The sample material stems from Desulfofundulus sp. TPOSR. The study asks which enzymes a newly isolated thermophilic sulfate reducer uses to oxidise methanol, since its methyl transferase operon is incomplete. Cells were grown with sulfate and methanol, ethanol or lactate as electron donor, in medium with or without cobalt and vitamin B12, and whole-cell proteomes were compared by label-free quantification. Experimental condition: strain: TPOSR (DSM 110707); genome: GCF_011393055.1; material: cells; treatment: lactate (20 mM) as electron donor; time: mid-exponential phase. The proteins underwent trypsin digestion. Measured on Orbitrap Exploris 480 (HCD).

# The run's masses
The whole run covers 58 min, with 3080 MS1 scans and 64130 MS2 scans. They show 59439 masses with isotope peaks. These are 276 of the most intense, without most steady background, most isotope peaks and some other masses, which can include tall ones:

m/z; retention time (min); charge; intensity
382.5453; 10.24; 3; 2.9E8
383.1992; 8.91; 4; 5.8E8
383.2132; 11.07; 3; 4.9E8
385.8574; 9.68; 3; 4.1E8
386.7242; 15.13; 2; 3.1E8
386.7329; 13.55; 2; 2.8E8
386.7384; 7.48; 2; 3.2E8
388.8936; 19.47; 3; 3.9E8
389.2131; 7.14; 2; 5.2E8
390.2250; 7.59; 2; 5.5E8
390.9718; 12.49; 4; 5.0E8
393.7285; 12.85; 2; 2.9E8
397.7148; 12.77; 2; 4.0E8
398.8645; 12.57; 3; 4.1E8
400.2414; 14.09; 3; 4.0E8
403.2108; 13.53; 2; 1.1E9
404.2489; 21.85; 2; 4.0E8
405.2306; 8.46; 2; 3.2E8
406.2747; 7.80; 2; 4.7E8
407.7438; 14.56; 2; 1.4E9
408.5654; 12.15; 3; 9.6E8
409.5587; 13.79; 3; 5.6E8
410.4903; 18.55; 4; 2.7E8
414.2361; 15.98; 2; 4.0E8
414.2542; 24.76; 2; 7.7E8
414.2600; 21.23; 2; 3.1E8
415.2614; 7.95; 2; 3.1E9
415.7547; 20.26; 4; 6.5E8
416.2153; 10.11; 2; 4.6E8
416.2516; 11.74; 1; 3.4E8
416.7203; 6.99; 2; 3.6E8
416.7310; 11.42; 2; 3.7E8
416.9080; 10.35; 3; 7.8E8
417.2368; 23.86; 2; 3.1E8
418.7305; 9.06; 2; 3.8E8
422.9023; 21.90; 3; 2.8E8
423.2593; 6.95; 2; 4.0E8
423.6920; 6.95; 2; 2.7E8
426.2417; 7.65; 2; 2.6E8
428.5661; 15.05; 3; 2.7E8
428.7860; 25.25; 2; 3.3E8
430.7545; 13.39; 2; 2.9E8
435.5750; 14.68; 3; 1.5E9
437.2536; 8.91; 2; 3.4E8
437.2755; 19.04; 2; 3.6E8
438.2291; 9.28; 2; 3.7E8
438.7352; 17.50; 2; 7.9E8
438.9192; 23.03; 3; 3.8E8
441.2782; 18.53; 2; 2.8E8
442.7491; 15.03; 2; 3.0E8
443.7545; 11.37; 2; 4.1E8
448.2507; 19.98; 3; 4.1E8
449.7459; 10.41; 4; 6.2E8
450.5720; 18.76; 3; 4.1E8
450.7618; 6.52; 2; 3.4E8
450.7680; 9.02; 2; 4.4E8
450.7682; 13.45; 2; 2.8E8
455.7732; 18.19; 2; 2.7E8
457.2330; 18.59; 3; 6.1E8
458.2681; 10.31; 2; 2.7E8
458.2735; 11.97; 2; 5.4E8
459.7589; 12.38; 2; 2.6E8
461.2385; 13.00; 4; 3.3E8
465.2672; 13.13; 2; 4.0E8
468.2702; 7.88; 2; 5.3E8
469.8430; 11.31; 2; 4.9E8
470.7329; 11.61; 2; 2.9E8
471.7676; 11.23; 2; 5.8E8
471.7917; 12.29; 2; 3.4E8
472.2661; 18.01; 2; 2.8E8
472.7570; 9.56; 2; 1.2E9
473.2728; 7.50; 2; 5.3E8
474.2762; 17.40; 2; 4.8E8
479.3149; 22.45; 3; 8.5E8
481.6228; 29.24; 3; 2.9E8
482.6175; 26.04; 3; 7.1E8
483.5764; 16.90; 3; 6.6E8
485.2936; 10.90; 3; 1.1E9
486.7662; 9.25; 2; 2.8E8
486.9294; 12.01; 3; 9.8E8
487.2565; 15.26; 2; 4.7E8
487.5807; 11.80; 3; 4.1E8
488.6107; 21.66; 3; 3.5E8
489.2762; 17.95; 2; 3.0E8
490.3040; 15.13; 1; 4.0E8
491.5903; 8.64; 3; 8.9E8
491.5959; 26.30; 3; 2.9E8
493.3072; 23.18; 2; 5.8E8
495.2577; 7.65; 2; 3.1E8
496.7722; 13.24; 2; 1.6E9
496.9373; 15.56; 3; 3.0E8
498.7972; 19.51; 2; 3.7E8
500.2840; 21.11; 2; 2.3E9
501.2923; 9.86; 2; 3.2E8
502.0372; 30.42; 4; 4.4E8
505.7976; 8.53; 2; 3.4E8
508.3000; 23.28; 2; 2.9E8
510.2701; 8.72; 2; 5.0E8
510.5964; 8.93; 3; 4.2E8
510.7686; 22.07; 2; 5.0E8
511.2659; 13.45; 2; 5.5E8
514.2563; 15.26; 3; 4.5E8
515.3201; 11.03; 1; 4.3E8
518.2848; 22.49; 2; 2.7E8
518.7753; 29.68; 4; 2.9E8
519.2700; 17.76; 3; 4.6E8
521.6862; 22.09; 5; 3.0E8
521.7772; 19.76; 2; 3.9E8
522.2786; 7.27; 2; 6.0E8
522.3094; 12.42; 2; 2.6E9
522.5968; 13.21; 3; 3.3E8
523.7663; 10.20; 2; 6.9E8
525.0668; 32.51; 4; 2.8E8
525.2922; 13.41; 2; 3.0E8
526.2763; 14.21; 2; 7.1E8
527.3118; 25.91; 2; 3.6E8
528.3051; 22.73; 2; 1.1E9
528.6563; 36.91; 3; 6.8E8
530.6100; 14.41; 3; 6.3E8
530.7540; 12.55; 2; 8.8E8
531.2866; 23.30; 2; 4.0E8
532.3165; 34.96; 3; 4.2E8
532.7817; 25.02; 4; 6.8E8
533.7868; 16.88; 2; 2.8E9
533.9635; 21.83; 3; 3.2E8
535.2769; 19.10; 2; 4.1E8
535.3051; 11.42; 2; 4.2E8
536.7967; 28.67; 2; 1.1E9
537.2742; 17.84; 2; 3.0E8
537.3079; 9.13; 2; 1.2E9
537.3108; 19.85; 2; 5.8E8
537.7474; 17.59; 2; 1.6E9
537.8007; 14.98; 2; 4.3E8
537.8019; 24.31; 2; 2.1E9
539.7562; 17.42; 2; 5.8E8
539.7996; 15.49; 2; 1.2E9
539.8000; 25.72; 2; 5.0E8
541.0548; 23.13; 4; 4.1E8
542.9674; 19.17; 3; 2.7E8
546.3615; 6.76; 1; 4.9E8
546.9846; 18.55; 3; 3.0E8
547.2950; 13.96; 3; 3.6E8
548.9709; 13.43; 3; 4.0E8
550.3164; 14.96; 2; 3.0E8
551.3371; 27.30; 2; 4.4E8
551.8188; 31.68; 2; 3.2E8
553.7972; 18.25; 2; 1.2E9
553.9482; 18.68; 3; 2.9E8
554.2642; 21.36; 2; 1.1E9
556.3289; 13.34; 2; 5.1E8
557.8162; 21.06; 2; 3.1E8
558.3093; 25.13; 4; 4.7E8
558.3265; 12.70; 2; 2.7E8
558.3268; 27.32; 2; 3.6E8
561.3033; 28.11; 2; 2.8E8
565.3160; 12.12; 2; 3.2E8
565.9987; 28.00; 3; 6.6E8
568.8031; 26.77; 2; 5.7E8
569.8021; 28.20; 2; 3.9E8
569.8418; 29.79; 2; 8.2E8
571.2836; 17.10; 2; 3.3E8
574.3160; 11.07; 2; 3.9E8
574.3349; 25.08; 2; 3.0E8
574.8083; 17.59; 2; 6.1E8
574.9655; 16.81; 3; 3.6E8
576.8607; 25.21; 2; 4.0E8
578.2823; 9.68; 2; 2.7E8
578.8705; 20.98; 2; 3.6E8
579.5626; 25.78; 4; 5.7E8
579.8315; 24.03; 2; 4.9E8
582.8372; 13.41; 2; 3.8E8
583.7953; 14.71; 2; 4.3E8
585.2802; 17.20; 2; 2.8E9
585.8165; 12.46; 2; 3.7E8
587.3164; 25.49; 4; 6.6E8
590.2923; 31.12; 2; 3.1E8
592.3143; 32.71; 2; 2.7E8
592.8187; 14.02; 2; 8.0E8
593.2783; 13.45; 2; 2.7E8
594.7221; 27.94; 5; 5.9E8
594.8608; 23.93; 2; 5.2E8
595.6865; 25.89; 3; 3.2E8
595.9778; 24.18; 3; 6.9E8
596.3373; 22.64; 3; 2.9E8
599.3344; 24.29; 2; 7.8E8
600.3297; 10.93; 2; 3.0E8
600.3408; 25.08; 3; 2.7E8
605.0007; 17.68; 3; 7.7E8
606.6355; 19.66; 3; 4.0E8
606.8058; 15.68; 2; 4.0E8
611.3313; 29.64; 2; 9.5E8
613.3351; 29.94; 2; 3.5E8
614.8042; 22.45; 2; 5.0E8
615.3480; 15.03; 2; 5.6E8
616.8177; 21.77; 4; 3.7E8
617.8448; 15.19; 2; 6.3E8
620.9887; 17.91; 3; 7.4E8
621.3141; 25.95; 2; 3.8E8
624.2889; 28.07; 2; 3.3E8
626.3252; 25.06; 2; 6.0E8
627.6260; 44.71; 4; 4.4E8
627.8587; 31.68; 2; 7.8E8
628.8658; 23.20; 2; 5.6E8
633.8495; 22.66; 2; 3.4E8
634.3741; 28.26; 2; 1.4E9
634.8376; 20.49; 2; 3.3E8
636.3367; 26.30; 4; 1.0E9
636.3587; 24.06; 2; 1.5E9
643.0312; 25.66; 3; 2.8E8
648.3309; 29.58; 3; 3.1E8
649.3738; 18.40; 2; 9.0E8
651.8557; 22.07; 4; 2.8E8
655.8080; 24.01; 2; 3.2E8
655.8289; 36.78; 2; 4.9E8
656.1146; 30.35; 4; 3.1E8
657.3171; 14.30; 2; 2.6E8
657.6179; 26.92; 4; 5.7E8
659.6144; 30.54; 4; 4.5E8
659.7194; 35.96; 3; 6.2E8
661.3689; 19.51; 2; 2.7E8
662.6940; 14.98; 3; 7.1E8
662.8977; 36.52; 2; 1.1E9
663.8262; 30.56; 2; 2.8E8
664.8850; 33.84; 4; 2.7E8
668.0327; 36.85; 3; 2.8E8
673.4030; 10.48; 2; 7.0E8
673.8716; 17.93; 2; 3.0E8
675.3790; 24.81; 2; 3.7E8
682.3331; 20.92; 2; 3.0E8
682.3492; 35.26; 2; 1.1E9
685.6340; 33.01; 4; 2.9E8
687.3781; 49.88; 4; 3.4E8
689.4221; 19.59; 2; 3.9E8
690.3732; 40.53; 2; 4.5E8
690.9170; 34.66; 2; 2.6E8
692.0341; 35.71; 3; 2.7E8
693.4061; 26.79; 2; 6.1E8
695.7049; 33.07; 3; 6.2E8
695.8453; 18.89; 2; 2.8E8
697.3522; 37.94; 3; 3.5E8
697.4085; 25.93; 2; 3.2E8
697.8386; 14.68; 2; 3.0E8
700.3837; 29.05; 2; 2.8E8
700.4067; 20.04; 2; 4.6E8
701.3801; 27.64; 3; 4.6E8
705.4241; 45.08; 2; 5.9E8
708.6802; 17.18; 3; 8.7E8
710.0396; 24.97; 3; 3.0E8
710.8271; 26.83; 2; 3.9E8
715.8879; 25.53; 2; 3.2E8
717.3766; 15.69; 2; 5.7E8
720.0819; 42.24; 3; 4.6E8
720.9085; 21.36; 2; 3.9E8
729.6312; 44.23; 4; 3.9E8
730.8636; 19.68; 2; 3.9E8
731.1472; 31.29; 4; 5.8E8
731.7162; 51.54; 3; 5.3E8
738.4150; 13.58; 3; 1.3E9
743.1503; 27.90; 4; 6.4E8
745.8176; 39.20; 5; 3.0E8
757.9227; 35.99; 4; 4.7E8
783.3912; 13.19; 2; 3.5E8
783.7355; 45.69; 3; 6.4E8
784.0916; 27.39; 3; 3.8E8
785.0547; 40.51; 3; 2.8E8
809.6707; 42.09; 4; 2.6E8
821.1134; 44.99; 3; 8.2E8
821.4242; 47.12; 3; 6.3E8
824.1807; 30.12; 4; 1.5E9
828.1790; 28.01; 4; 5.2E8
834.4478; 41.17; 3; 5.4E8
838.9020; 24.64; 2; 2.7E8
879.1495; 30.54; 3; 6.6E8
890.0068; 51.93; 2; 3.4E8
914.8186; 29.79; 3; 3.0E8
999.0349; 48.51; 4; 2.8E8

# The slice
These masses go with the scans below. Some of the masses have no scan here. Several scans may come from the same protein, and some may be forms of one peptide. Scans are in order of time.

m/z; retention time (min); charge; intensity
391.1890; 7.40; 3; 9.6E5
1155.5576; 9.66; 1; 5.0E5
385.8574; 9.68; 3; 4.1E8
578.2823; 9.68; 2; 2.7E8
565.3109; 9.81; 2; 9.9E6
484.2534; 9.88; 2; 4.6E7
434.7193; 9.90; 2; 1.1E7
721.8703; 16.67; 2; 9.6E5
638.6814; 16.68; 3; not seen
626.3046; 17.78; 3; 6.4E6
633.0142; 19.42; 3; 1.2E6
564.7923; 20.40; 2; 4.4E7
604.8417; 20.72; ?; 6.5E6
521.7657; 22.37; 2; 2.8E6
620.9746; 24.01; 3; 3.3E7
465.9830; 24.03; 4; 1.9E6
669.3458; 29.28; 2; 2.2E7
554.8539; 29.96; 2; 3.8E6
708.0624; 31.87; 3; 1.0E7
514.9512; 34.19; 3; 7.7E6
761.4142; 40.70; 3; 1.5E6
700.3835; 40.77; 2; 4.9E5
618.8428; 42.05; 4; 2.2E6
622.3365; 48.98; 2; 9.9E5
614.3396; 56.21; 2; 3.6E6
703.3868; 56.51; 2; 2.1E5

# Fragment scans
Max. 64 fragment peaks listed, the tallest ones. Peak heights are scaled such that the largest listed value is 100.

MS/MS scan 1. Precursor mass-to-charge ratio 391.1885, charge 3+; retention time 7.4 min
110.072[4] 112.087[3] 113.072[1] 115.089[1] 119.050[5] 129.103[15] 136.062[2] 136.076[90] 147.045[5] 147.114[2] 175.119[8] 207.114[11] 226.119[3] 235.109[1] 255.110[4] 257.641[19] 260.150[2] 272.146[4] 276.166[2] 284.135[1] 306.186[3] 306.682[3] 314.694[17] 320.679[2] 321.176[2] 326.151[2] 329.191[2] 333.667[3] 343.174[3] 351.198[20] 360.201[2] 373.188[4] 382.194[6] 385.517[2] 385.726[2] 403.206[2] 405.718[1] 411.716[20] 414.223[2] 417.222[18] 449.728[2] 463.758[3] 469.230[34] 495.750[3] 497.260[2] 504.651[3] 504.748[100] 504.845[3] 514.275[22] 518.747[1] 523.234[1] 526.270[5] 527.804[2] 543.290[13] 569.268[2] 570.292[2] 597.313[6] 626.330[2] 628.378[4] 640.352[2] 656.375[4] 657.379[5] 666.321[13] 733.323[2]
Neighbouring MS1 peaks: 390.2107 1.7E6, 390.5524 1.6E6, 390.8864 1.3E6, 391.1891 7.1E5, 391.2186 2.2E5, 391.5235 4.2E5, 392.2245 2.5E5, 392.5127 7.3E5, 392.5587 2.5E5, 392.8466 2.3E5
Top candidate: YADRP(ox)GGYTR
Chance of being right: 50%
From: Large ribosomal subunit protein bL17 (rplQ, A0A1M6GAK4, Desulfofundulus thermosubterraneus), if the peptide is right
Marked peaks:
immonium R-NH3 112.087
immonium Y 136.076
y1 175.119
a2 207.114
b2 235.109
y2 276.166
y6^2 333.667
internal ADR 343.174
precursor-NH3^3 385.517
y7-NH3^2 403.206
y7^2 411.716
y8^2 469.230
y9-H2O^2 495.750
y9^2 504.748
y6 666.321
b7 733.323

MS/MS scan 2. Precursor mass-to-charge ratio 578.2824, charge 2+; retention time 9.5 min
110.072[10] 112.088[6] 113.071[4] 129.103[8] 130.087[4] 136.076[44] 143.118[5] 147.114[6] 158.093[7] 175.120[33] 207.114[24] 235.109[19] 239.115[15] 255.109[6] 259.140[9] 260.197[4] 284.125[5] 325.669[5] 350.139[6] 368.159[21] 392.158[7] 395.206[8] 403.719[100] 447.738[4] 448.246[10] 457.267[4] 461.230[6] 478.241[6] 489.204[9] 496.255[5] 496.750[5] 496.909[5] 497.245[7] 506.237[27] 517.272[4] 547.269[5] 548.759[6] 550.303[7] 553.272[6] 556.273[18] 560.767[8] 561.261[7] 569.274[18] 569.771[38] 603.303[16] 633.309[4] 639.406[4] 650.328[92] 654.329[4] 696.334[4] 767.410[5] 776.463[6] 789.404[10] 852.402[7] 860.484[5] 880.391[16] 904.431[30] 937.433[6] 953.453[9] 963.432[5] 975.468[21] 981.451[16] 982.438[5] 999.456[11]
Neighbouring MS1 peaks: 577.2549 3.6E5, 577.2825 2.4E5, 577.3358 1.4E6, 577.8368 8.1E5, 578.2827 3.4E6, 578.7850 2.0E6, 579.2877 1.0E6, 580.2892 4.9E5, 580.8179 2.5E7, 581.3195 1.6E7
Top candidate: YADRPGGYTR
Chance of being right: 99%
From: Large ribosomal subunit protein bL17 (rplQ, A0A1M6GAK4, Desulfofundulus thermosubterraneus)
Marked peaks:
immonium R-NH3 112.088
immonium Y 136.076
y1-NH3 158.093
y1 175.120
a2 207.114
b2 235.109
y2-NH3 259.140
y6^2 325.669
b3 350.139
y7-NH3^2 395.206
y7^2 403.719
y8^2 461.230
y4-H2O 478.241
b4-NH3 489.204
y4 496.255
y9^2 496.750
b4 506.237
y5 553.272
precursor-H2O^2 569.274
precursor-NH3^2 569.771
y6-NH3 633.309
y6 650.328
y7-NH3 789.404
a8 852.402
b8 880.391
y8-NH3 904.431
a9 953.453
b9-H2O 963.432
y9-NH3 975.468
b9 981.451

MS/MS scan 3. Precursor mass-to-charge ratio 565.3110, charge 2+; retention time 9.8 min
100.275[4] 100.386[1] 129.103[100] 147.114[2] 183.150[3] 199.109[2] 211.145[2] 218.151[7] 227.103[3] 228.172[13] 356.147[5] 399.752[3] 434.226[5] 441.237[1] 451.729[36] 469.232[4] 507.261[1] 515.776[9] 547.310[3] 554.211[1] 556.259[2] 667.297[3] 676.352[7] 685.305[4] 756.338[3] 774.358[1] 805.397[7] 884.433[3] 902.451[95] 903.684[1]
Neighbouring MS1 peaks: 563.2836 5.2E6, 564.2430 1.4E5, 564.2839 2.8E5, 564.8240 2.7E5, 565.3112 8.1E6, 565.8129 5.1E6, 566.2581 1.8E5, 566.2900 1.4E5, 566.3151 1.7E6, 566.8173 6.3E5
Top candidate: VKPEEISEAK
Chance of being right: 99%
From: Histidinol dehydrogenase (hisD, A0A1M6IUS5, Desulfofundulus thermosubterraneus)
Marked peaks:
y1-H2O 129.103
y1 147.114
internal PE-CO 199.109
b2-NH3 211.145
y2 218.151
internal PE 227.103
b2 228.172
internal PEE 356.147
y4 434.226
y8^2 451.729
internal PEEI 469.232
y9-NH3^2 507.261
y9^2 515.776
y5 547.310
y6 676.352
internal PEEISE 685.305
y7 805.397
y8-H2O 884.433
y8 902.451

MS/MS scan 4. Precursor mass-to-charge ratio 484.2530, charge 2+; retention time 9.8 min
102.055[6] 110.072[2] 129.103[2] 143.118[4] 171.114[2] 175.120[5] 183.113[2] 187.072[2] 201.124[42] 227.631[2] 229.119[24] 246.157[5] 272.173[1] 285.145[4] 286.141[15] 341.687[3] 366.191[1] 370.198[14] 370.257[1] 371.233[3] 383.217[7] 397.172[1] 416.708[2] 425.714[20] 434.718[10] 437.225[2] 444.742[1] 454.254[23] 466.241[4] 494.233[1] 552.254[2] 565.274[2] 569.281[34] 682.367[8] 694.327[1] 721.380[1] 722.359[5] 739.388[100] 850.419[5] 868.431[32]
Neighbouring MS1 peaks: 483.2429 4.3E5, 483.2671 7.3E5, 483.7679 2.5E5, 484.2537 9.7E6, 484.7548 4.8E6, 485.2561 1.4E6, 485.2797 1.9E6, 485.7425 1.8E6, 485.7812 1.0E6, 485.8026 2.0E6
Top candidate: VEGLDAHAR
Chance of being right: 99%
From: Histidinol dehydrogenase (hisD, A0A1M6IUS5, Desulfofundulus thermosubterraneus)
Marked peaks:
immonium E 102.055
immonium H 110.072
internal GL-CO 143.118
internal GL 171.114
y1 175.120
internal EG 187.072
a2 201.124
y4^2 227.631
b2 229.119
y2 246.157
y5^2 285.145
b3 286.141
y6^2 341.687
y3-NH3 366.191
y7^2 370.198
y3 383.217
y8-H2O^2 425.714
y8^2 434.718
y4-NH3 437.225
y4 454.254
y5-NH3 552.254
y5 569.281
y6 682.367
y7-H2O 721.380
y7 739.388
y8-H2O 850.419
y8 868.431

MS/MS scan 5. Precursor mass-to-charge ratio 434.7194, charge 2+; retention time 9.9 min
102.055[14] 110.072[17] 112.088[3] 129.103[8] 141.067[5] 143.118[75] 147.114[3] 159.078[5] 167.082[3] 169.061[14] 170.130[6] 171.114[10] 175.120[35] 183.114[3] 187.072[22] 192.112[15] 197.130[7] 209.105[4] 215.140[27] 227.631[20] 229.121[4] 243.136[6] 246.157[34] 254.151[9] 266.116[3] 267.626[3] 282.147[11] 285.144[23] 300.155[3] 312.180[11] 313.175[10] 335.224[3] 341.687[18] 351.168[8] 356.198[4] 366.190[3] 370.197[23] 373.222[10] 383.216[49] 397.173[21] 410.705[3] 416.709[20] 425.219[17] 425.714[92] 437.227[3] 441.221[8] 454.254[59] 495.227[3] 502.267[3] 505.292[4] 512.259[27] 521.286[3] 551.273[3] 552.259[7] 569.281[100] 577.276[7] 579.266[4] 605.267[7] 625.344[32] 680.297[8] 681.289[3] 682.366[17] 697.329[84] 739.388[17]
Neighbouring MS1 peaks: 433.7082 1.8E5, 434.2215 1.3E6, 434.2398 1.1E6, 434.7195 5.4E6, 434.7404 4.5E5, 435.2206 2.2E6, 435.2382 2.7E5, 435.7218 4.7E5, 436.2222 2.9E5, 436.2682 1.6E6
Relative to scan 4, the neutral mass is about 99.07 Da lighter. The two peak together, so the shorter may have broken off the longer in the ion source. Recurring here: that scan's y4, y4^2, y5, y5^2, y6, y6^2, y7 and y7^2. Shifted by that mass: that scan's b3 to 187.072 (b2 here).
Top candidate: EGLDAHAR
Chance of being right: 99%
From: Histidinol dehydrogenase (hisD, A0A1M6IUS5, Desulfofundulus thermosubterraneus)
Marked peaks:
a1 102.055
immonium H 110.072
immonium R-NH3 112.088
internal GL-CO 143.118
a2 159.078
b2-H2O 169.061
internal GL 171.114
y1 175.120
b2 187.072
internal AH 209.105
y4^2 227.631
internal LD 229.121
y2 246.157
b3-H2O 282.147
y5^2 285.144
b3 300.155
y6^2 341.687
y3-NH3 366.190
y7^2 370.197
y3 383.216
b4-H2O 397.173
precursor-H2O^2 425.714
y4-NH3 437.227
y4 454.254
y5-H2O 551.273
y5-NH3 552.259
y5 569.281
b6-H2O 605.267
y6 682.366
y7 739.388

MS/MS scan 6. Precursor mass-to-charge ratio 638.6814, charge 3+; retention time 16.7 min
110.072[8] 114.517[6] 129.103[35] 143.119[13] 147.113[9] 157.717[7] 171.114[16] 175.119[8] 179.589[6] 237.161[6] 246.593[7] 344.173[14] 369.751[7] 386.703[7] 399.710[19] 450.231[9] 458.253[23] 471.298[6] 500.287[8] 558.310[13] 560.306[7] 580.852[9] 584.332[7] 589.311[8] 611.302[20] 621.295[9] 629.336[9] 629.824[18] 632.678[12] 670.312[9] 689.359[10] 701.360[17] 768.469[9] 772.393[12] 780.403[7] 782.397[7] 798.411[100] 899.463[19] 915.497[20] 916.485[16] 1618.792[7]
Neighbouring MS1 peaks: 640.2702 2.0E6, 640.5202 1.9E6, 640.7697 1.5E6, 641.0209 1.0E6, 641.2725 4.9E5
Top candidate: VAGVKEIAM(ox)VTPPDREGK via the M+1 peak
Chance of being right: 90%
From: Histidinol dehydrogenase (hisD, A0A1M6IUS5, Desulfofundulus thermosubterraneus)
Marked peaks:
y1-H2O 129.103
a2 143.119
y1 147.113
b2 171.114
y7^2 399.710
y8^2 450.231
b9^2 458.253
b11^2 558.310
y6 701.360
b8 768.469
y7-H2O 780.403
y7 798.411
y8 899.463
b9 915.497

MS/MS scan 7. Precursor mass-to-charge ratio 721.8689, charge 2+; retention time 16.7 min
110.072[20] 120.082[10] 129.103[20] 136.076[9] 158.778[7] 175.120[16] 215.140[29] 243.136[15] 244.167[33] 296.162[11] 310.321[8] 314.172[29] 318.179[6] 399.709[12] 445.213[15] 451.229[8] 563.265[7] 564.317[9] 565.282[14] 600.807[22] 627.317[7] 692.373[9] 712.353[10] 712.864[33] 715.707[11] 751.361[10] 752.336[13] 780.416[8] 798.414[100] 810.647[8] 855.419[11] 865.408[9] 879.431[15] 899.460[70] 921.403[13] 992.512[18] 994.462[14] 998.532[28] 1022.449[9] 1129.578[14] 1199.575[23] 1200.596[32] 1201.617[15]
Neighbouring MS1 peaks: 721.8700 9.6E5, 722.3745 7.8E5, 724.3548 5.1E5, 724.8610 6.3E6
Top candidate: EIAMVTPPDREGK
Chance of being right: 90%
From: Histidinol dehydrogenase (hisD, A0A1M6IUS5, Desulfofundulus thermosubterraneus)
Marked peaks:
y1-H2O 129.103
a2 215.140
b2 243.136
b3-H2O 296.162
b3 314.172
y7^2 399.709
b4 445.213
y10^2 565.282
y11^2 600.807
b6-H2O 627.317
precursor-H2O^2 712.864
y7 798.414
y8 899.460
y9 998.532
y10 1129.578
y11 1200.596

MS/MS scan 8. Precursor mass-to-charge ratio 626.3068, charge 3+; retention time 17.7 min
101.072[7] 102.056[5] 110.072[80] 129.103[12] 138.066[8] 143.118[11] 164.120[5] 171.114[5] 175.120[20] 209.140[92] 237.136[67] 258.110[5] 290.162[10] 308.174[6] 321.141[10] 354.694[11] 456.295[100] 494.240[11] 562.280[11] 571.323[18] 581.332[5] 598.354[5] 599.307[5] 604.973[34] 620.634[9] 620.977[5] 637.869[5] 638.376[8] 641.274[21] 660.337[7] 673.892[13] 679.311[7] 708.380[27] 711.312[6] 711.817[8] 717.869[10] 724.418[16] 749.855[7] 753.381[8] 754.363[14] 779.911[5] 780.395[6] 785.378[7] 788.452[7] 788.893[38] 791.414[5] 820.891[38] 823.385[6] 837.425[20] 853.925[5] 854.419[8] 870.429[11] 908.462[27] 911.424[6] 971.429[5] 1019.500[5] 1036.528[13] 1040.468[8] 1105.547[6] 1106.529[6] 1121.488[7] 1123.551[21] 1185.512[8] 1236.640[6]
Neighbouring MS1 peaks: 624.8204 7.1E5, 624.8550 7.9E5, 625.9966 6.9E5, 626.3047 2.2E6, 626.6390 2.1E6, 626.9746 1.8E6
Top candidate: HVAADM(ox)LSQAEHDPLAR
Chance of being right: 99%
From: Histidinol dehydrogenase (hisD, A0A1M6IUS5, Desulfofundulus thermosubterraneus)
Marked peaks:
immonium Q 101.072
immonium E 102.056
immonium H 110.072
internal VA-CO 143.118
internal VA 171.114
y1 175.120
a2 209.140
b2 237.136
internal AAD 258.110
b3-H2O 290.162
b3 308.174
b6^2 321.141
y6^2 354.694
y4 456.295
b5 494.240
y10^2 562.280
y5 571.323
precursor-CH4SO^3 604.973
precursor-NH3^3 620.634
b6 641.274
y6 708.380
b13^2 711.312
b13^2 13C 711.817
y13^2 749.855
b7 754.363
y14^2 785.378
y15-CH4SO^2 788.893
y15^2 820.891
b8-H2O 823.385
y7 837.425
y16^2 870.429
y8 908.462
y9-NH3 1019.500
y9 1036.528
y10-H2O 1105.547
y10-NH3 1106.529
y10 1123.551
y11 1236.640

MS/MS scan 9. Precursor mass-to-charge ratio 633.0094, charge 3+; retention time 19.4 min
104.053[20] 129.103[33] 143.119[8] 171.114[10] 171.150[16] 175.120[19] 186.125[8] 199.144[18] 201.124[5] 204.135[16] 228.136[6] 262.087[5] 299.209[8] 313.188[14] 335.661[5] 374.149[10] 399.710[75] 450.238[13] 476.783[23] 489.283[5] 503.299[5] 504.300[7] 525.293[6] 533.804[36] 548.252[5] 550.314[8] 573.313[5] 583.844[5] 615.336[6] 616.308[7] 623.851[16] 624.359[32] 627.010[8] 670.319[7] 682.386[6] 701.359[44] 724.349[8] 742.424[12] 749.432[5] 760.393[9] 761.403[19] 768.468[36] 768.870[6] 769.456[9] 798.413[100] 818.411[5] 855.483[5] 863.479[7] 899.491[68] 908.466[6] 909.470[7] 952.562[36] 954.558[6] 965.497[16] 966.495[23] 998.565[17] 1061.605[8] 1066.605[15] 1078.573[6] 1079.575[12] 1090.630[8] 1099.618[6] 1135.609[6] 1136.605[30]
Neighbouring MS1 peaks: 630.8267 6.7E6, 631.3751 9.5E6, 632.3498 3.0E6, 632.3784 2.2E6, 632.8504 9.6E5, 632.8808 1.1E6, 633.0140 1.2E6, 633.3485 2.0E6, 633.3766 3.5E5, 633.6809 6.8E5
Against scan 7, this peptide measures about 454.28 Da heavier. Recurring here: scan 7's y7 and y7^2. Moved by the same mass: that scan's b3 to 768.468 (b8 here), b4 to 899.491 (b9 here).
Top candidate: VAGVKEIAMVTPPDREGK
Chance of being right: 90%
From: Histidinol dehydrogenase (hisD, A0A1M6IUS5, Desulfofundulus thermosubterraneus)
Marked peaks:
immonium M 104.053
y1-H2O 129.103
a2 143.119
b2 171.114
y2-H2O 186.125
internal VT 201.124
y2 204.135
b3 228.136
y7^2 399.710
y8^2 450.238
y4 489.283
b11^2 550.314
precursor-H2O^3 627.010
y6 701.359
b8 768.468
y7 798.413
b9 899.491
b10 998.565
b11 1099.618

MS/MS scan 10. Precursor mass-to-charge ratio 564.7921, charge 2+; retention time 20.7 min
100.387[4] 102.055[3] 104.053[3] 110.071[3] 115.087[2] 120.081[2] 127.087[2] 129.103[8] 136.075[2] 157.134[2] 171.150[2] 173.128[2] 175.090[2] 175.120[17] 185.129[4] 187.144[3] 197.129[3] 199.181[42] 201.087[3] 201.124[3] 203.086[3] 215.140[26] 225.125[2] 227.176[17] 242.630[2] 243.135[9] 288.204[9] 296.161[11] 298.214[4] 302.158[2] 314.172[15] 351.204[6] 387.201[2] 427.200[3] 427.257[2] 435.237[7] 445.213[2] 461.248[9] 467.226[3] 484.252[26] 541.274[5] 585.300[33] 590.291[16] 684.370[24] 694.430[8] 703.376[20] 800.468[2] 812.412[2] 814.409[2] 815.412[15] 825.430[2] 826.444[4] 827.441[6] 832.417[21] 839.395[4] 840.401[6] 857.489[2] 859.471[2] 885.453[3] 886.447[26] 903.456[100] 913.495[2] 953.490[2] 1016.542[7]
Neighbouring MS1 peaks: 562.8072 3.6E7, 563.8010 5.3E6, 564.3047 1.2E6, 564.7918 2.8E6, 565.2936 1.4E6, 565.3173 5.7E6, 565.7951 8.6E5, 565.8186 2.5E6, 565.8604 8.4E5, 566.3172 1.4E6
Compared with scan 7, this peptide measures about 314.15 Da lighter. The peaks in common include that scan's b2, b3 and b4. Moved by the same mass: that scan's y7 to 484.252 (y4 here), y8 to 585.300 (y5 here), y9 to 684.370 (y6 here), y10 to 815.412 (y7 here), y11 to 886.447 (y8 here).
Top candidate: EIAMVTPPDR
Chance of being right: 99%
From: Histidinol dehydrogenase (hisD, A0A1M6IUS5, Desulfofundulus thermosubterraneus)
Marked peaks:
a1 102.055
immonium M 104.053
y1 175.120
a2 215.140
b2-H2O 225.125
b2 243.135
b3-H2O 296.161
b3 314.172
y3 387.201
b4-H2O 427.200
b4 445.213
y4-NH3 467.226
y4 484.252
y5 585.300
y6 684.370
y7 815.412
y8 886.447

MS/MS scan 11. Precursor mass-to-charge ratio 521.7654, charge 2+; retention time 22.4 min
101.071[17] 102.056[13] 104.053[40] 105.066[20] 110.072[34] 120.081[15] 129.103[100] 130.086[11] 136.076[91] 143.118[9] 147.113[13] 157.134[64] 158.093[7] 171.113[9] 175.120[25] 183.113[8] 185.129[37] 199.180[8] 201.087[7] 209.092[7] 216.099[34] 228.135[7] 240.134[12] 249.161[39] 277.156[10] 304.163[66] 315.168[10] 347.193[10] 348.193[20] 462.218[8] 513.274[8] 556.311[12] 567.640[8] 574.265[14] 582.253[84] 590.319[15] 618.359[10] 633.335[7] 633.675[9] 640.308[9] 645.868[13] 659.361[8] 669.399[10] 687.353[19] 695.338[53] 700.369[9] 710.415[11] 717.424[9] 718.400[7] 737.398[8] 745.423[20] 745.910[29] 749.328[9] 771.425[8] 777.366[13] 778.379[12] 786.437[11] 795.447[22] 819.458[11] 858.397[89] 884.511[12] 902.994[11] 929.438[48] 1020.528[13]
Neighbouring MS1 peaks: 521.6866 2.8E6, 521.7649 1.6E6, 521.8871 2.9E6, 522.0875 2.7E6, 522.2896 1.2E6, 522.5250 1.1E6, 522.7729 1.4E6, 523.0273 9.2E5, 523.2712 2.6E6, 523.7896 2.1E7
Top candidate: LAYIYDER
Chance of being right: 99%
From: Large ribosomal subunit protein bL17 (rplQ, A0A1M6GAK4, Desulfofundulus thermosubterraneus)
Marked peaks:
immonium E 102.056
immonium Y 136.076
a2 157.134
y1-NH3 158.093
y1 175.120
b2 185.129
internal YI-CO 249.161
internal YI 277.156
y2 304.163
b3 348.193
y4 582.253
y5 695.338
y6 858.397
y7 929.438

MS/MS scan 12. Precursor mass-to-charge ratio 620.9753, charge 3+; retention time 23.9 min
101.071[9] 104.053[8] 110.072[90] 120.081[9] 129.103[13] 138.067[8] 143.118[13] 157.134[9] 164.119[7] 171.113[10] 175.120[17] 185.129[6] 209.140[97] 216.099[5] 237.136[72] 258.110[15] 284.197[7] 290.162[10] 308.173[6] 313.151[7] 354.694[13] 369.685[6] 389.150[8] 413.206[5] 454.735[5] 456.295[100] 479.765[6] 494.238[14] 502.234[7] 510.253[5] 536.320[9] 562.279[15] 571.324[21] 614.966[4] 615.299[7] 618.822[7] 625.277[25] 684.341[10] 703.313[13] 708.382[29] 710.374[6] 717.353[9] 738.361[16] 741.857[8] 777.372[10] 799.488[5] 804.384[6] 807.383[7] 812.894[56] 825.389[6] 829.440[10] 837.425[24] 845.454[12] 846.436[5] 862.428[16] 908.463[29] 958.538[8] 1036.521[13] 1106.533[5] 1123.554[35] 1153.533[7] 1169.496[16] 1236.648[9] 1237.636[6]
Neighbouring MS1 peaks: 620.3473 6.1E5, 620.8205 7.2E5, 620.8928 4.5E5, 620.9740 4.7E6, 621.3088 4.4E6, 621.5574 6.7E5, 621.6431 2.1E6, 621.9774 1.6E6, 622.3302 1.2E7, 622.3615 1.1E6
Compared with scan 8, the neutral mass is about 15.99 Da lighter. Shared peaks include that scan's y6, y6^2, y7, y8, y9, y10, y10^2 and y11. Shifted by that mass, divided by the ion's charge: scan 8's b6 to 625.277, b7 to 738.361, b13^2 to 703.313, y13^2 to 741.857, y14^2 to 777.372.
Top candidate: HVAADMLSQAEHDPLAR
Chance of being right: 99%
From: Histidinol dehydrogenase (hisD, A0A1M6IUS5, Desulfofundulus thermosubterraneus)
Marked peaks:
immonium Q 101.071
immonium M 104.053
immonium H 110.072
internal VA-CO 143.118
internal LA-CO 157.134
internal VA 171.113
y1 175.120
internal LA 185.129
a2 209.140
internal SQ 216.099
b2 237.136
internal AAD 258.110
b3-H2O 290.162
b3 308.173
y6^2 354.694
b7^2 369.685
internal AADM 389.150
b8^2 413.206
y8^2 454.735
y4 456.295
b5 494.238
y9-NH3^2 510.253
y10^2 562.279
y5 571.324
precursor-H2O^3 614.966
precursor-NH3^3 615.299
y11^2 618.822
b6 625.277
y12^2 684.341
b13^2 703.313
y6 708.382
b7 738.361
y13^2 741.857
y14^2 777.372
y15-NH3^2 804.384
b8-H2O 807.383
y15^2 812.894
b8 825.389
y7 837.425
y16^2 862.428
y8 908.463
y9 1036.521
y10-NH3 1106.533
y10 1123.554
b11 1153.533
y11 1236.648

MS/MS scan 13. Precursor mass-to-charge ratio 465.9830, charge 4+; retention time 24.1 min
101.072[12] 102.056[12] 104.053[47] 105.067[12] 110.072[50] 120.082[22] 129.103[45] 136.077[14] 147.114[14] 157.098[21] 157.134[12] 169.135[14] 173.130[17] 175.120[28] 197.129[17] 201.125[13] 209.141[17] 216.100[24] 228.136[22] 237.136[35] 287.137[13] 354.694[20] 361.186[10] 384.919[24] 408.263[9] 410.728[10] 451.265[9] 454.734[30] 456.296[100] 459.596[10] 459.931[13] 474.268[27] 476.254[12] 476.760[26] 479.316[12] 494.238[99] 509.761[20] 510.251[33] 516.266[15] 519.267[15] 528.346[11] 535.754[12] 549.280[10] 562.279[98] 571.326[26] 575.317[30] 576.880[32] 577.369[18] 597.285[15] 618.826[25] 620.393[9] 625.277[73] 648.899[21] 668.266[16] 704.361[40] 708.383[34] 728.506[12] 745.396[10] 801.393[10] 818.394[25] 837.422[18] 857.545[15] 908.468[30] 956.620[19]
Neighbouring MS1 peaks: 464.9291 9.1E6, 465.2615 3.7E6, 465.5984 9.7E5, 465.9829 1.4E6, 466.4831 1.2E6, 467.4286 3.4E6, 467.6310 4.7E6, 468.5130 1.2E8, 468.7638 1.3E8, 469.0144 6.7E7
Same neutral mass as scan 12, in a different charge state and at about the same time. The peaks in common include that scan's y5, y6, y6^2, y7, y8, y8^2, y10^2 and y11^2.
Top candidate: HVAADMLSQAEHDPLAR
Chance of being right: 99%
From: Histidinol dehydrogenase (hisD, A0A1M6IUS5, Desulfofundulus thermosubterraneus)
Marked peaks:
immonium Q 101.072
immonium E 102.056
immonium M 104.053
immonium H 110.072
internal LS-CO 173.130
y1 175.120
internal LS 201.125
a2 209.141
internal SQ 216.100
b2 237.136
internal SQA 287.137
y6^2 354.694
y8^2 454.734
y4 456.296
b5 494.238
y9-H2O^2 509.761
y9-NH3^2 510.251
y10^2 562.279
y5 571.326
a6 597.285
y11^2 618.826
b6 625.277
y6 708.383
y7 837.422
y8 908.468

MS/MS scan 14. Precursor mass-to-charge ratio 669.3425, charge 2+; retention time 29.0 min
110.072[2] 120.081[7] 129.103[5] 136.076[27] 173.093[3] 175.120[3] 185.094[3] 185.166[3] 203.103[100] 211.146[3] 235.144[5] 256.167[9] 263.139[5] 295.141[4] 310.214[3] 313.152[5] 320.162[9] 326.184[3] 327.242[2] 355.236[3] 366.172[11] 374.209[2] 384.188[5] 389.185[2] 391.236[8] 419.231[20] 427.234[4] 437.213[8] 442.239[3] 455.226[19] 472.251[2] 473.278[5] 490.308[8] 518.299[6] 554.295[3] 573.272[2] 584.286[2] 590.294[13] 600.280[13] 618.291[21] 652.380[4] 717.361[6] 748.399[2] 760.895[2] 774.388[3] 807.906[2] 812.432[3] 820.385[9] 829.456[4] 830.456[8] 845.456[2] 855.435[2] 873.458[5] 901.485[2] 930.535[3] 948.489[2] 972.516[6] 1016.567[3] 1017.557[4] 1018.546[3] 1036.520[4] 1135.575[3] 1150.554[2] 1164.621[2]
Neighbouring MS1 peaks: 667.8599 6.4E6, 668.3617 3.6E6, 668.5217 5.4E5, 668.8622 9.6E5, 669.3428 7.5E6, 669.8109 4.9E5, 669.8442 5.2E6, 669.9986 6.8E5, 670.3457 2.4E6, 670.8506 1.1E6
Top candidate: VGVYVPGGTAAYPS
Chance of being right: 99%
From: Histidinol dehydrogenase (hisD, A0A1M6IUS5, Desulfofundulus thermosubterraneus)
Marked peaks:
a2 129.103
immonium Y 136.076
internal TA 173.093
y2-H2O 185.094
y2 203.103
internal VY-CO 235.144
b3 256.167
internal VY 263.139
internal PGGT 313.152
internal GVY 320.162
y3 366.172
internal PGGTA 384.188
a4 391.236
b4 419.231
internal PGGTAA 455.226
a5 490.308
b5 518.299
b9-H2O 812.432
y9 820.385
b9 830.456
b10 901.485
b11 972.516
b12 1135.575

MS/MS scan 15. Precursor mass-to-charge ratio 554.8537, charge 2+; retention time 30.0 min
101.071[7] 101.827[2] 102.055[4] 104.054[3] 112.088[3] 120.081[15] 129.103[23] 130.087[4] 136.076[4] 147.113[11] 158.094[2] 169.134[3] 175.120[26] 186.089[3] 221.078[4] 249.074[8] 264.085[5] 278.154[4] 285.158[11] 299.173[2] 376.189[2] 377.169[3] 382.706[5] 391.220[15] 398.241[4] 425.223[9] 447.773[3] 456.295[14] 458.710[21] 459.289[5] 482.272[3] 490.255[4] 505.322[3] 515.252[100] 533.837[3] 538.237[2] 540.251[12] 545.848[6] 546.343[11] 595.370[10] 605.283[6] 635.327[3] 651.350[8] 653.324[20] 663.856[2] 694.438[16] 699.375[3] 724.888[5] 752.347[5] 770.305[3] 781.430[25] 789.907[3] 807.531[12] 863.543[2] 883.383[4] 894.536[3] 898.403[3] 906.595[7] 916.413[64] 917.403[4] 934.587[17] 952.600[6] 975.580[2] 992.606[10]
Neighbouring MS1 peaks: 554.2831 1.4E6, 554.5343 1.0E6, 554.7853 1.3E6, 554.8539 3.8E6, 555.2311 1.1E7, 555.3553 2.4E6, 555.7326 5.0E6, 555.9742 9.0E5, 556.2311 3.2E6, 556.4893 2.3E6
Top candidate: VGQLVRPLAR
Chance of being right: 99%
From: Histidinol dehydrogenase (hisD, A0A1M6IUS5, Desulfofundulus thermosubterraneus)
Marked peaks:
immonium Q 101.071
immonium R-NH3 112.088
a2 129.103
y1-NH3 158.094
y1 175.120
b3 285.158
internal GQL 299.173
b4 398.241
y4 456.295
b9-NH3^2 459.289
y9^2 505.322
precursor-H2O^2 545.848
precursor-NH3^2 546.343
y5-NH3 595.370
y6-NH3 694.438
y7-NH3 807.531
b8 863.543
a9 906.595
b9 934.587
y8 952.600
y9-NH3 992.606

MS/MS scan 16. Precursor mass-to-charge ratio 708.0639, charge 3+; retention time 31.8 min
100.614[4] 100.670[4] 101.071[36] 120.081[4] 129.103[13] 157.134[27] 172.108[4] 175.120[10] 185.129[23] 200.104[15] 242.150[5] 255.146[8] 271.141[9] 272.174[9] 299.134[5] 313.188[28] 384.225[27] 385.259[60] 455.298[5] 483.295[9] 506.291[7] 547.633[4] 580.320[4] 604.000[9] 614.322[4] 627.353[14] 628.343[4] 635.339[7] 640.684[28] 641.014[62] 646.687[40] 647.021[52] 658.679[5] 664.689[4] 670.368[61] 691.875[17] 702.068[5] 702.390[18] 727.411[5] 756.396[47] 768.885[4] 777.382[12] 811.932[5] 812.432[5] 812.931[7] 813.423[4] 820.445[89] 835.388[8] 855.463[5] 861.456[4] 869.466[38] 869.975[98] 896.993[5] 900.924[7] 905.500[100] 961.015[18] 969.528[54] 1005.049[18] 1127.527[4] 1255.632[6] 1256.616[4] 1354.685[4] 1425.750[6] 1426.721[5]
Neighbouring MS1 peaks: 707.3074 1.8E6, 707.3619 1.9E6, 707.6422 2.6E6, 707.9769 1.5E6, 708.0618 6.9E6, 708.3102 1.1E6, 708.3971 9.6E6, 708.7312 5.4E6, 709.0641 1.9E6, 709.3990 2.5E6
Top candidate: LAQAVKEELERQLNDLPR
Chance of being right: 99%
From: Histidinol dehydrogenase (hisD, A0A1M6IUS5, Desulfofundulus thermosubterraneus)
Marked peaks:
immonium Q 101.071
a2 157.134
internal AQ-CO 172.108
y1 175.120
b2 185.129
internal AQ 200.104
internal QL 242.150
y2-NH3 255.146
internal AQA 271.141
y2 272.174
b3 313.188
b4 384.225
y3 385.259
a5 455.298
b5 483.295
y8^2 506.291
y15^3 604.000
y5 614.322
y10^2 627.353
y16^3 646.687
y16^3 13C 647.021
y17^3 670.368
y11^2 691.875
precursor-NH3^3 702.390
y6 727.411
y12^2 756.396
y13^2 820.445
y7 855.463
y14-NH3^2 861.456
b8 869.466
y14^2 869.975
y15-NH3^2 896.993
y15^2 905.500
y16-NH3^2 961.015
y16^2 969.528
y17^2 1005.049

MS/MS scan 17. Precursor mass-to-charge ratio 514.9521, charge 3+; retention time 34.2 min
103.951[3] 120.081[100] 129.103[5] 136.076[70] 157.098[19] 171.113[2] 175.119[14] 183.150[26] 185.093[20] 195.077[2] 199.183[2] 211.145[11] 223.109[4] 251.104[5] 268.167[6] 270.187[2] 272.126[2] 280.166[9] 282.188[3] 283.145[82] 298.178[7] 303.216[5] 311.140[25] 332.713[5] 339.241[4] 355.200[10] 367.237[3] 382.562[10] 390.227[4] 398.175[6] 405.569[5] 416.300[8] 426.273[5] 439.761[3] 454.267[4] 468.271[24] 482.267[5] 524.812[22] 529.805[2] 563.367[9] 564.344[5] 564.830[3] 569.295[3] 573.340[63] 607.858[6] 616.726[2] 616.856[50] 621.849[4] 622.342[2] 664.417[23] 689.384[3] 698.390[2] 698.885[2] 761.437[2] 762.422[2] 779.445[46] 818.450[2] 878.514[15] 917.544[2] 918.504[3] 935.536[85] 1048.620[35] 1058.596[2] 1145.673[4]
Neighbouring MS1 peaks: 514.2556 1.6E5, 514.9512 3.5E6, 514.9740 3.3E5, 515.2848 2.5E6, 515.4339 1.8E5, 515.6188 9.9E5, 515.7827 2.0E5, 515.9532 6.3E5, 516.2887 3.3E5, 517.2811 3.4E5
Top candidate: FYSPLGVDTFLKR
Chance of being right: 99%
From: Histidinol dehydrogenase (hisD, A0A1M6IUS5, Desulfofundulus thermosubterraneus)
Marked peaks:
immonium F 120.081
internal GV-CO 129.103
immonium Y 136.076
internal GV 157.098
internal LG 171.113
y1 175.119
internal PL-CO 183.150
internal SP 185.093
internal PL 211.145
internal YS-CO 223.109
internal YS 251.104
internal PLG 268.167
internal GVD 272.126
internal SPL-H2O 280.166
y4^2 282.188
a2 283.145
internal SPL 298.178
y2 303.216
b2 311.140
y5^2 332.713
internal SPLG 355.200
internal PLGV 367.237
y10^3 382.562
y6^2 390.227
b3 398.175
y3 416.300
y7^2 439.761
y8^2 468.271
internal PLGVD 482.267
y9^2 524.812
y4 563.367
y10-NH3^2 564.830
y10^2 573.340
y11-H2O^2 607.858
y11^2 616.856
y5 664.417
y12-H2O^2 689.384
y12^2 698.390
y12^2 13C 698.885
y6-H2O 761.437
y6-NH3 762.422
y6 779.445
y7 878.514
y8-NH3 918.504
y8 935.536
y9 1048.620
y10 1145.673

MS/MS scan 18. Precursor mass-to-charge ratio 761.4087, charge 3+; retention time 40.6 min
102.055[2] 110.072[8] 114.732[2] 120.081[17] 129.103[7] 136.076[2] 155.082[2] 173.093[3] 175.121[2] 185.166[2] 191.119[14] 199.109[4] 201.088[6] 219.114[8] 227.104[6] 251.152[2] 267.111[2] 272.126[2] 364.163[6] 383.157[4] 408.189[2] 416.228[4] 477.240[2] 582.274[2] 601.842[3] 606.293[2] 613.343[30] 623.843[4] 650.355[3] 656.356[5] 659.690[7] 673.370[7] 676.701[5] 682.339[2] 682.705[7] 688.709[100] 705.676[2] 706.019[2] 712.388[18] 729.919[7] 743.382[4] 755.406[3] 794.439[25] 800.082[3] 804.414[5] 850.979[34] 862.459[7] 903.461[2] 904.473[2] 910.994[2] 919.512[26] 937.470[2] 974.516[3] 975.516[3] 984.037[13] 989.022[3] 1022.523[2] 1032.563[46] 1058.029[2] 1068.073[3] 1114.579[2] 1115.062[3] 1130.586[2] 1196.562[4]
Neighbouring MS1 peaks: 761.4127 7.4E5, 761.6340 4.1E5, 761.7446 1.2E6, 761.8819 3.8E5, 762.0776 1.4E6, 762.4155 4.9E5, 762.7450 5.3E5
Top candidate: FAPEHLELVVRD(me)PFSWLGR
Chance of being right: 60%
Not ruled out: FAPEHLELVVR(me)DPFSWLGR 25%
Same sequence; the site is what is uncertain.
From: Histidinol dehydrogenase (hisD, A0A1M6IUS5, Desulfofundulus thermosubterraneus)
Marked peaks (best match):
immonium E 102.055
immonium H 110.072
immonium F 120.081
y1 175.121
a2 191.119
internal PE-CO 199.109
b2 219.114
internal PE 227.104
internal HL 251.152
internal EH 267.111
internal PEH 364.163
b5 582.274
internal PEHLE 606.293
y10^2 623.843
y16^3 656.356
y11^2 673.370
y17^3 688.709
y18^3 712.388
y12^2 729.919
precursor-H2O^3 755.406
y13^2 794.439
y14^2 850.979
y7 862.459
y15-NH3^2 910.994
y15^2 919.512
b8 937.470
y16-NH3^2 975.516
y16^2 984.037
y17^2 1032.563
y18^2 1068.073
y9-NH3 1130.586

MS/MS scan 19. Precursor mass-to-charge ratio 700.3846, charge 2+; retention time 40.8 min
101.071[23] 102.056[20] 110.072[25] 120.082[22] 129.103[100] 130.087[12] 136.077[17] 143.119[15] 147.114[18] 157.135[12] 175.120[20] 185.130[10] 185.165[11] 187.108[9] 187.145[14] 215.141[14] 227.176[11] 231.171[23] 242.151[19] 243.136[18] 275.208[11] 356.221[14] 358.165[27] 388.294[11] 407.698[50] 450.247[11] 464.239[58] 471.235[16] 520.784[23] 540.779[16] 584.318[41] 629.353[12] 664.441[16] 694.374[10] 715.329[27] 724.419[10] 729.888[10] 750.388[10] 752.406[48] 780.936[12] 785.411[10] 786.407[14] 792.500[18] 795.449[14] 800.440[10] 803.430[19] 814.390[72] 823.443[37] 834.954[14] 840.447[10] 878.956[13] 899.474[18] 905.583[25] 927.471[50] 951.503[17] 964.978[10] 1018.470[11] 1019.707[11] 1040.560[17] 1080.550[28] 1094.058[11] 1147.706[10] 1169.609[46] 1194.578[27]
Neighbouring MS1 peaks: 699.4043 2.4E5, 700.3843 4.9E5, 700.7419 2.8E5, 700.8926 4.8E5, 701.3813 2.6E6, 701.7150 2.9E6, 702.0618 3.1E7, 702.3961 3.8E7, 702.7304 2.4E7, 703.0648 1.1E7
Top candidate: RGDAAPM(ox)VILELV
Chance of being right: 95%
From: Large ribosomal subunit protein bL17 (rplQ, A0A1M6GAK4, Desulfofundulus thermosubterraneus)
Marked peaks:
immonium E 102.056
y2 231.171
internal ILE 356.221
b7^2 358.165
b8^2 407.698
b9^2 464.239
b5 471.235
b10^2 520.784
b7 715.329
b8-CH4SO 750.388
b8 814.390
b9 927.471
b10 1040.560
b11 1169.609

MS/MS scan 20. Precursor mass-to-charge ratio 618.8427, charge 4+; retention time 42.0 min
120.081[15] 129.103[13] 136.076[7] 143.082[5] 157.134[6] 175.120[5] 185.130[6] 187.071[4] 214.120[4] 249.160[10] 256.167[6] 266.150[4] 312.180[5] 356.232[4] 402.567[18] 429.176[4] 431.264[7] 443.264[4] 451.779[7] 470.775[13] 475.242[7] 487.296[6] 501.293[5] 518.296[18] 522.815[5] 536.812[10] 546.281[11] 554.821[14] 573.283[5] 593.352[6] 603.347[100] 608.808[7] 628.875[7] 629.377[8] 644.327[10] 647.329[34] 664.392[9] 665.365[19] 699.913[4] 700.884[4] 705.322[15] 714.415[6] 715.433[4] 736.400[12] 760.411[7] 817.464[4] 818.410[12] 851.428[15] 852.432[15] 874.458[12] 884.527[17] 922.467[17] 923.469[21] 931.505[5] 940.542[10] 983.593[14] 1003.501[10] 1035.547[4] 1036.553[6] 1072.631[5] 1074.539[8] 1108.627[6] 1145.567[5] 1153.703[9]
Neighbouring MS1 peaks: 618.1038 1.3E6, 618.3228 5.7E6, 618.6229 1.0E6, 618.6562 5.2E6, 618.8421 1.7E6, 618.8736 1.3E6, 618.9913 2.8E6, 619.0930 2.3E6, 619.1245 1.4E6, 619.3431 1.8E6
Top candidate: unidentified

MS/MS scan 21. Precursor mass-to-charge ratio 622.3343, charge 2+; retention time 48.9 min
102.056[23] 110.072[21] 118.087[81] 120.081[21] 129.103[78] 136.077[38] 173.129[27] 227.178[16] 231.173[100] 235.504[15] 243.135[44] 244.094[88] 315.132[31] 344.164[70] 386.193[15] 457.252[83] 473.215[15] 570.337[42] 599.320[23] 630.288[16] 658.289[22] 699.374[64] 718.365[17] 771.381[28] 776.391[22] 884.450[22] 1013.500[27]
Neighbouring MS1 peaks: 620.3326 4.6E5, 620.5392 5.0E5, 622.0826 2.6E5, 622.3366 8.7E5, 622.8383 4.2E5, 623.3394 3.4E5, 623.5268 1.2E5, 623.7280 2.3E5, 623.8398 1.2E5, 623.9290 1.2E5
Against scan 19, the neutral mass is about 156.10 Da lighter. The peaks in common include scan 19's y2. Moved by the same mass: scan 19's b5 to 315.132 (b4 here), b8 to 658.289 (b7 here), b9 to 771.381 (b8 here), b10 to 884.450 (b9 here), b11 to 1013.500 (b10 here).
Top candidate: GDAAPM(ox)VILELV
Chance of being right: 99%
From: Large ribosomal subunit protein bL17 (rplQ, A0A1M6GAK4, Desulfofundulus thermosubterraneus)
Marked peaks:
immonium E 102.056
y1 118.087
y2 231.173
b3 244.094
b4 315.132
internal PM(ox)V 344.164
internal PM(ox)VI 457.252
internal PM(ox)VIL 570.337
b7 658.289
internal PM(ox)VILE 699.374
b8 771.381
b9 884.450
b10 1013.500

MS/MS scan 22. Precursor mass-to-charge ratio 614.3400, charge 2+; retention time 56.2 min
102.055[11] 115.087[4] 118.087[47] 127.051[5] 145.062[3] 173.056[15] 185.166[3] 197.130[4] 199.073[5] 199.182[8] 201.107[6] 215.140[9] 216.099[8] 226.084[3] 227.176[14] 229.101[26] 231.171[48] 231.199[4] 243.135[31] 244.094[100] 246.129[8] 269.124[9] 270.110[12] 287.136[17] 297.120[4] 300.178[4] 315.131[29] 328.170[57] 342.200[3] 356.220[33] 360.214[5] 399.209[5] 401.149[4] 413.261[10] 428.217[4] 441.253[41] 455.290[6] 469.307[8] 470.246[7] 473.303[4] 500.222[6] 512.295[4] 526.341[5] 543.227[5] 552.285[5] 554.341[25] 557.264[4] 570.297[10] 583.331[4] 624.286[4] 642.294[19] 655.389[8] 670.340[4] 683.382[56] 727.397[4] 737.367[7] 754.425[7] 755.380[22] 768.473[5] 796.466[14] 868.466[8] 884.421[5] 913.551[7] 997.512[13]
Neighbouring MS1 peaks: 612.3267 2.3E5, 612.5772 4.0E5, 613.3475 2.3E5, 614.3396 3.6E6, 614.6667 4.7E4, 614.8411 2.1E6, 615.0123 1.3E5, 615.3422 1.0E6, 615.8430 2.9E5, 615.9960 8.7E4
Relative to scan 21, the neutral mass is about 15.99 Da lighter. Recurring here: that scan's b3, b4, y1 and y2. Shifted by that mass: scan 21's b7 to 642.294, b8 to 755.380, b9 to 868.466, b10 to 997.512.
Top candidate: GDAAPMVILELV
Chance of being right: 99%
From: Large ribosomal subunit protein bL17 (rplQ, A0A1M6GAK4, Desulfofundulus thermosubterraneus)
Marked peaks:
immonium E 102.055
y1 118.087
a2 145.062
b2 173.056
internal IL-CO 199.182
internal PM-CO 201.107
internal LE-CO 215.140
a3 216.099
b3-H2O 226.084
internal IL 227.176
internal PM 229.101
y2 231.171
internal LE 243.135
b3 244.094
a4 287.136
b4-H2O 297.120
b4 315.131
internal PMV 328.170
internal ILE 356.220
y3 360.214
internal APMV 399.209
internal PMVI 441.253
y4-H2O 455.290
internal ILEL 469.307
y4 473.303
b6 543.227
internal PMVIL 554.341
b7-H2O 624.286
b7 642.294
internal PMVILE 683.382
b8-H2O 737.367
b8 755.380
b9 868.466
y8 913.551
b10 997.512

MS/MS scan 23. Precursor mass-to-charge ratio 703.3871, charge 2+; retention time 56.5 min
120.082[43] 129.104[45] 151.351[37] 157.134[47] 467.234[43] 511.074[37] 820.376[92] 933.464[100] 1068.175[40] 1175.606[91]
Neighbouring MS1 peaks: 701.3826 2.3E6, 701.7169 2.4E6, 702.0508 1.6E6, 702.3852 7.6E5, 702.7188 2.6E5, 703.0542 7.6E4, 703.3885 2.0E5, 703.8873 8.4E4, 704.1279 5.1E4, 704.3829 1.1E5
Top candidate: unassigned

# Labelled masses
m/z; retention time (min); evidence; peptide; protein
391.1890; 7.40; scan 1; YADRP(ox)GGYTR (uncertain); rplQ, if the peptide is right
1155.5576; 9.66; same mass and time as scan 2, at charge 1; YADRPGGYTR; rplQ
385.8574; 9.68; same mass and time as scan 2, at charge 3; YADRPGGYTR; rplQ
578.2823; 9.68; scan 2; YADRPGGYTR; rplQ
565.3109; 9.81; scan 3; VKPEEISEAK; hisD
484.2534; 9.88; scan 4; VEGLDAHAR; hisD
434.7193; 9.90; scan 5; EGLDAHAR; hisD
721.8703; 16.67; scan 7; EIAMVTPPDREGK; hisD
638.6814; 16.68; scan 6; VAGVKEIAM(ox)VTPPDREGK via the M+1 peak; hisD
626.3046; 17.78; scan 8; HVAADM(ox)LSQAEHDPLAR; hisD
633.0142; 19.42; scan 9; VAGVKEIAMVTPPDREGK; hisD
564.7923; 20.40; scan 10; EIAMVTPPDR; hisD
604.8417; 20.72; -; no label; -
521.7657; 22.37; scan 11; LAYIYDER; rplQ
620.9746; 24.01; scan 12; HVAADMLSQAEHDPLAR; hisD
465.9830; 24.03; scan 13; HVAADMLSQAEHDPLAR; hisD
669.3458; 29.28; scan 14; VGVYVPGGTAAYPS; hisD
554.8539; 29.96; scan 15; VGQLVRPLAR; hisD
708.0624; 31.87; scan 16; LAQAVKEELERQLNDLPR; hisD
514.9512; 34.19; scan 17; FYSPLGVDTFLKR; hisD
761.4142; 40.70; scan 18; FAPEHLELVVRD(me)PFSWLGR (site uncertain); hisD
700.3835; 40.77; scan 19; RGDAAPM(ox)VILELV; rplQ
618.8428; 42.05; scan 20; no label; -
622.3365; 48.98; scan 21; GDAAPM(ox)VILELV; rplQ
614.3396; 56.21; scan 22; GDAAPMVILELV; rplQ
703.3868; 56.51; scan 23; no label; -

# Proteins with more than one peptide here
- Scans 2, 11, 19, 21 and 22: 4 peptides of Large ribosomal subunit protein bL17 (rplQ, A0A1M6GAK4, Desulfofundulus thermosubterraneus). These scans cover residues 63-70, 83-92 and 100-112 of its 112 residues. Scan 1 may belong here too.
- Scans 3, 4, 5, 6, 7, 8, 9, 10, 12, 13, 14, 15, 16, 17 and 18: 12 peptides of Histidinol dehydrogenase (hisD, A0A1M6IUS5, Desulfofundulus thermosubterraneus). These scans cover residues 64-73, 113-136, 147-164, 248-264, 274-291, 321-339, 375-387 and 411-419 of its 435 residues.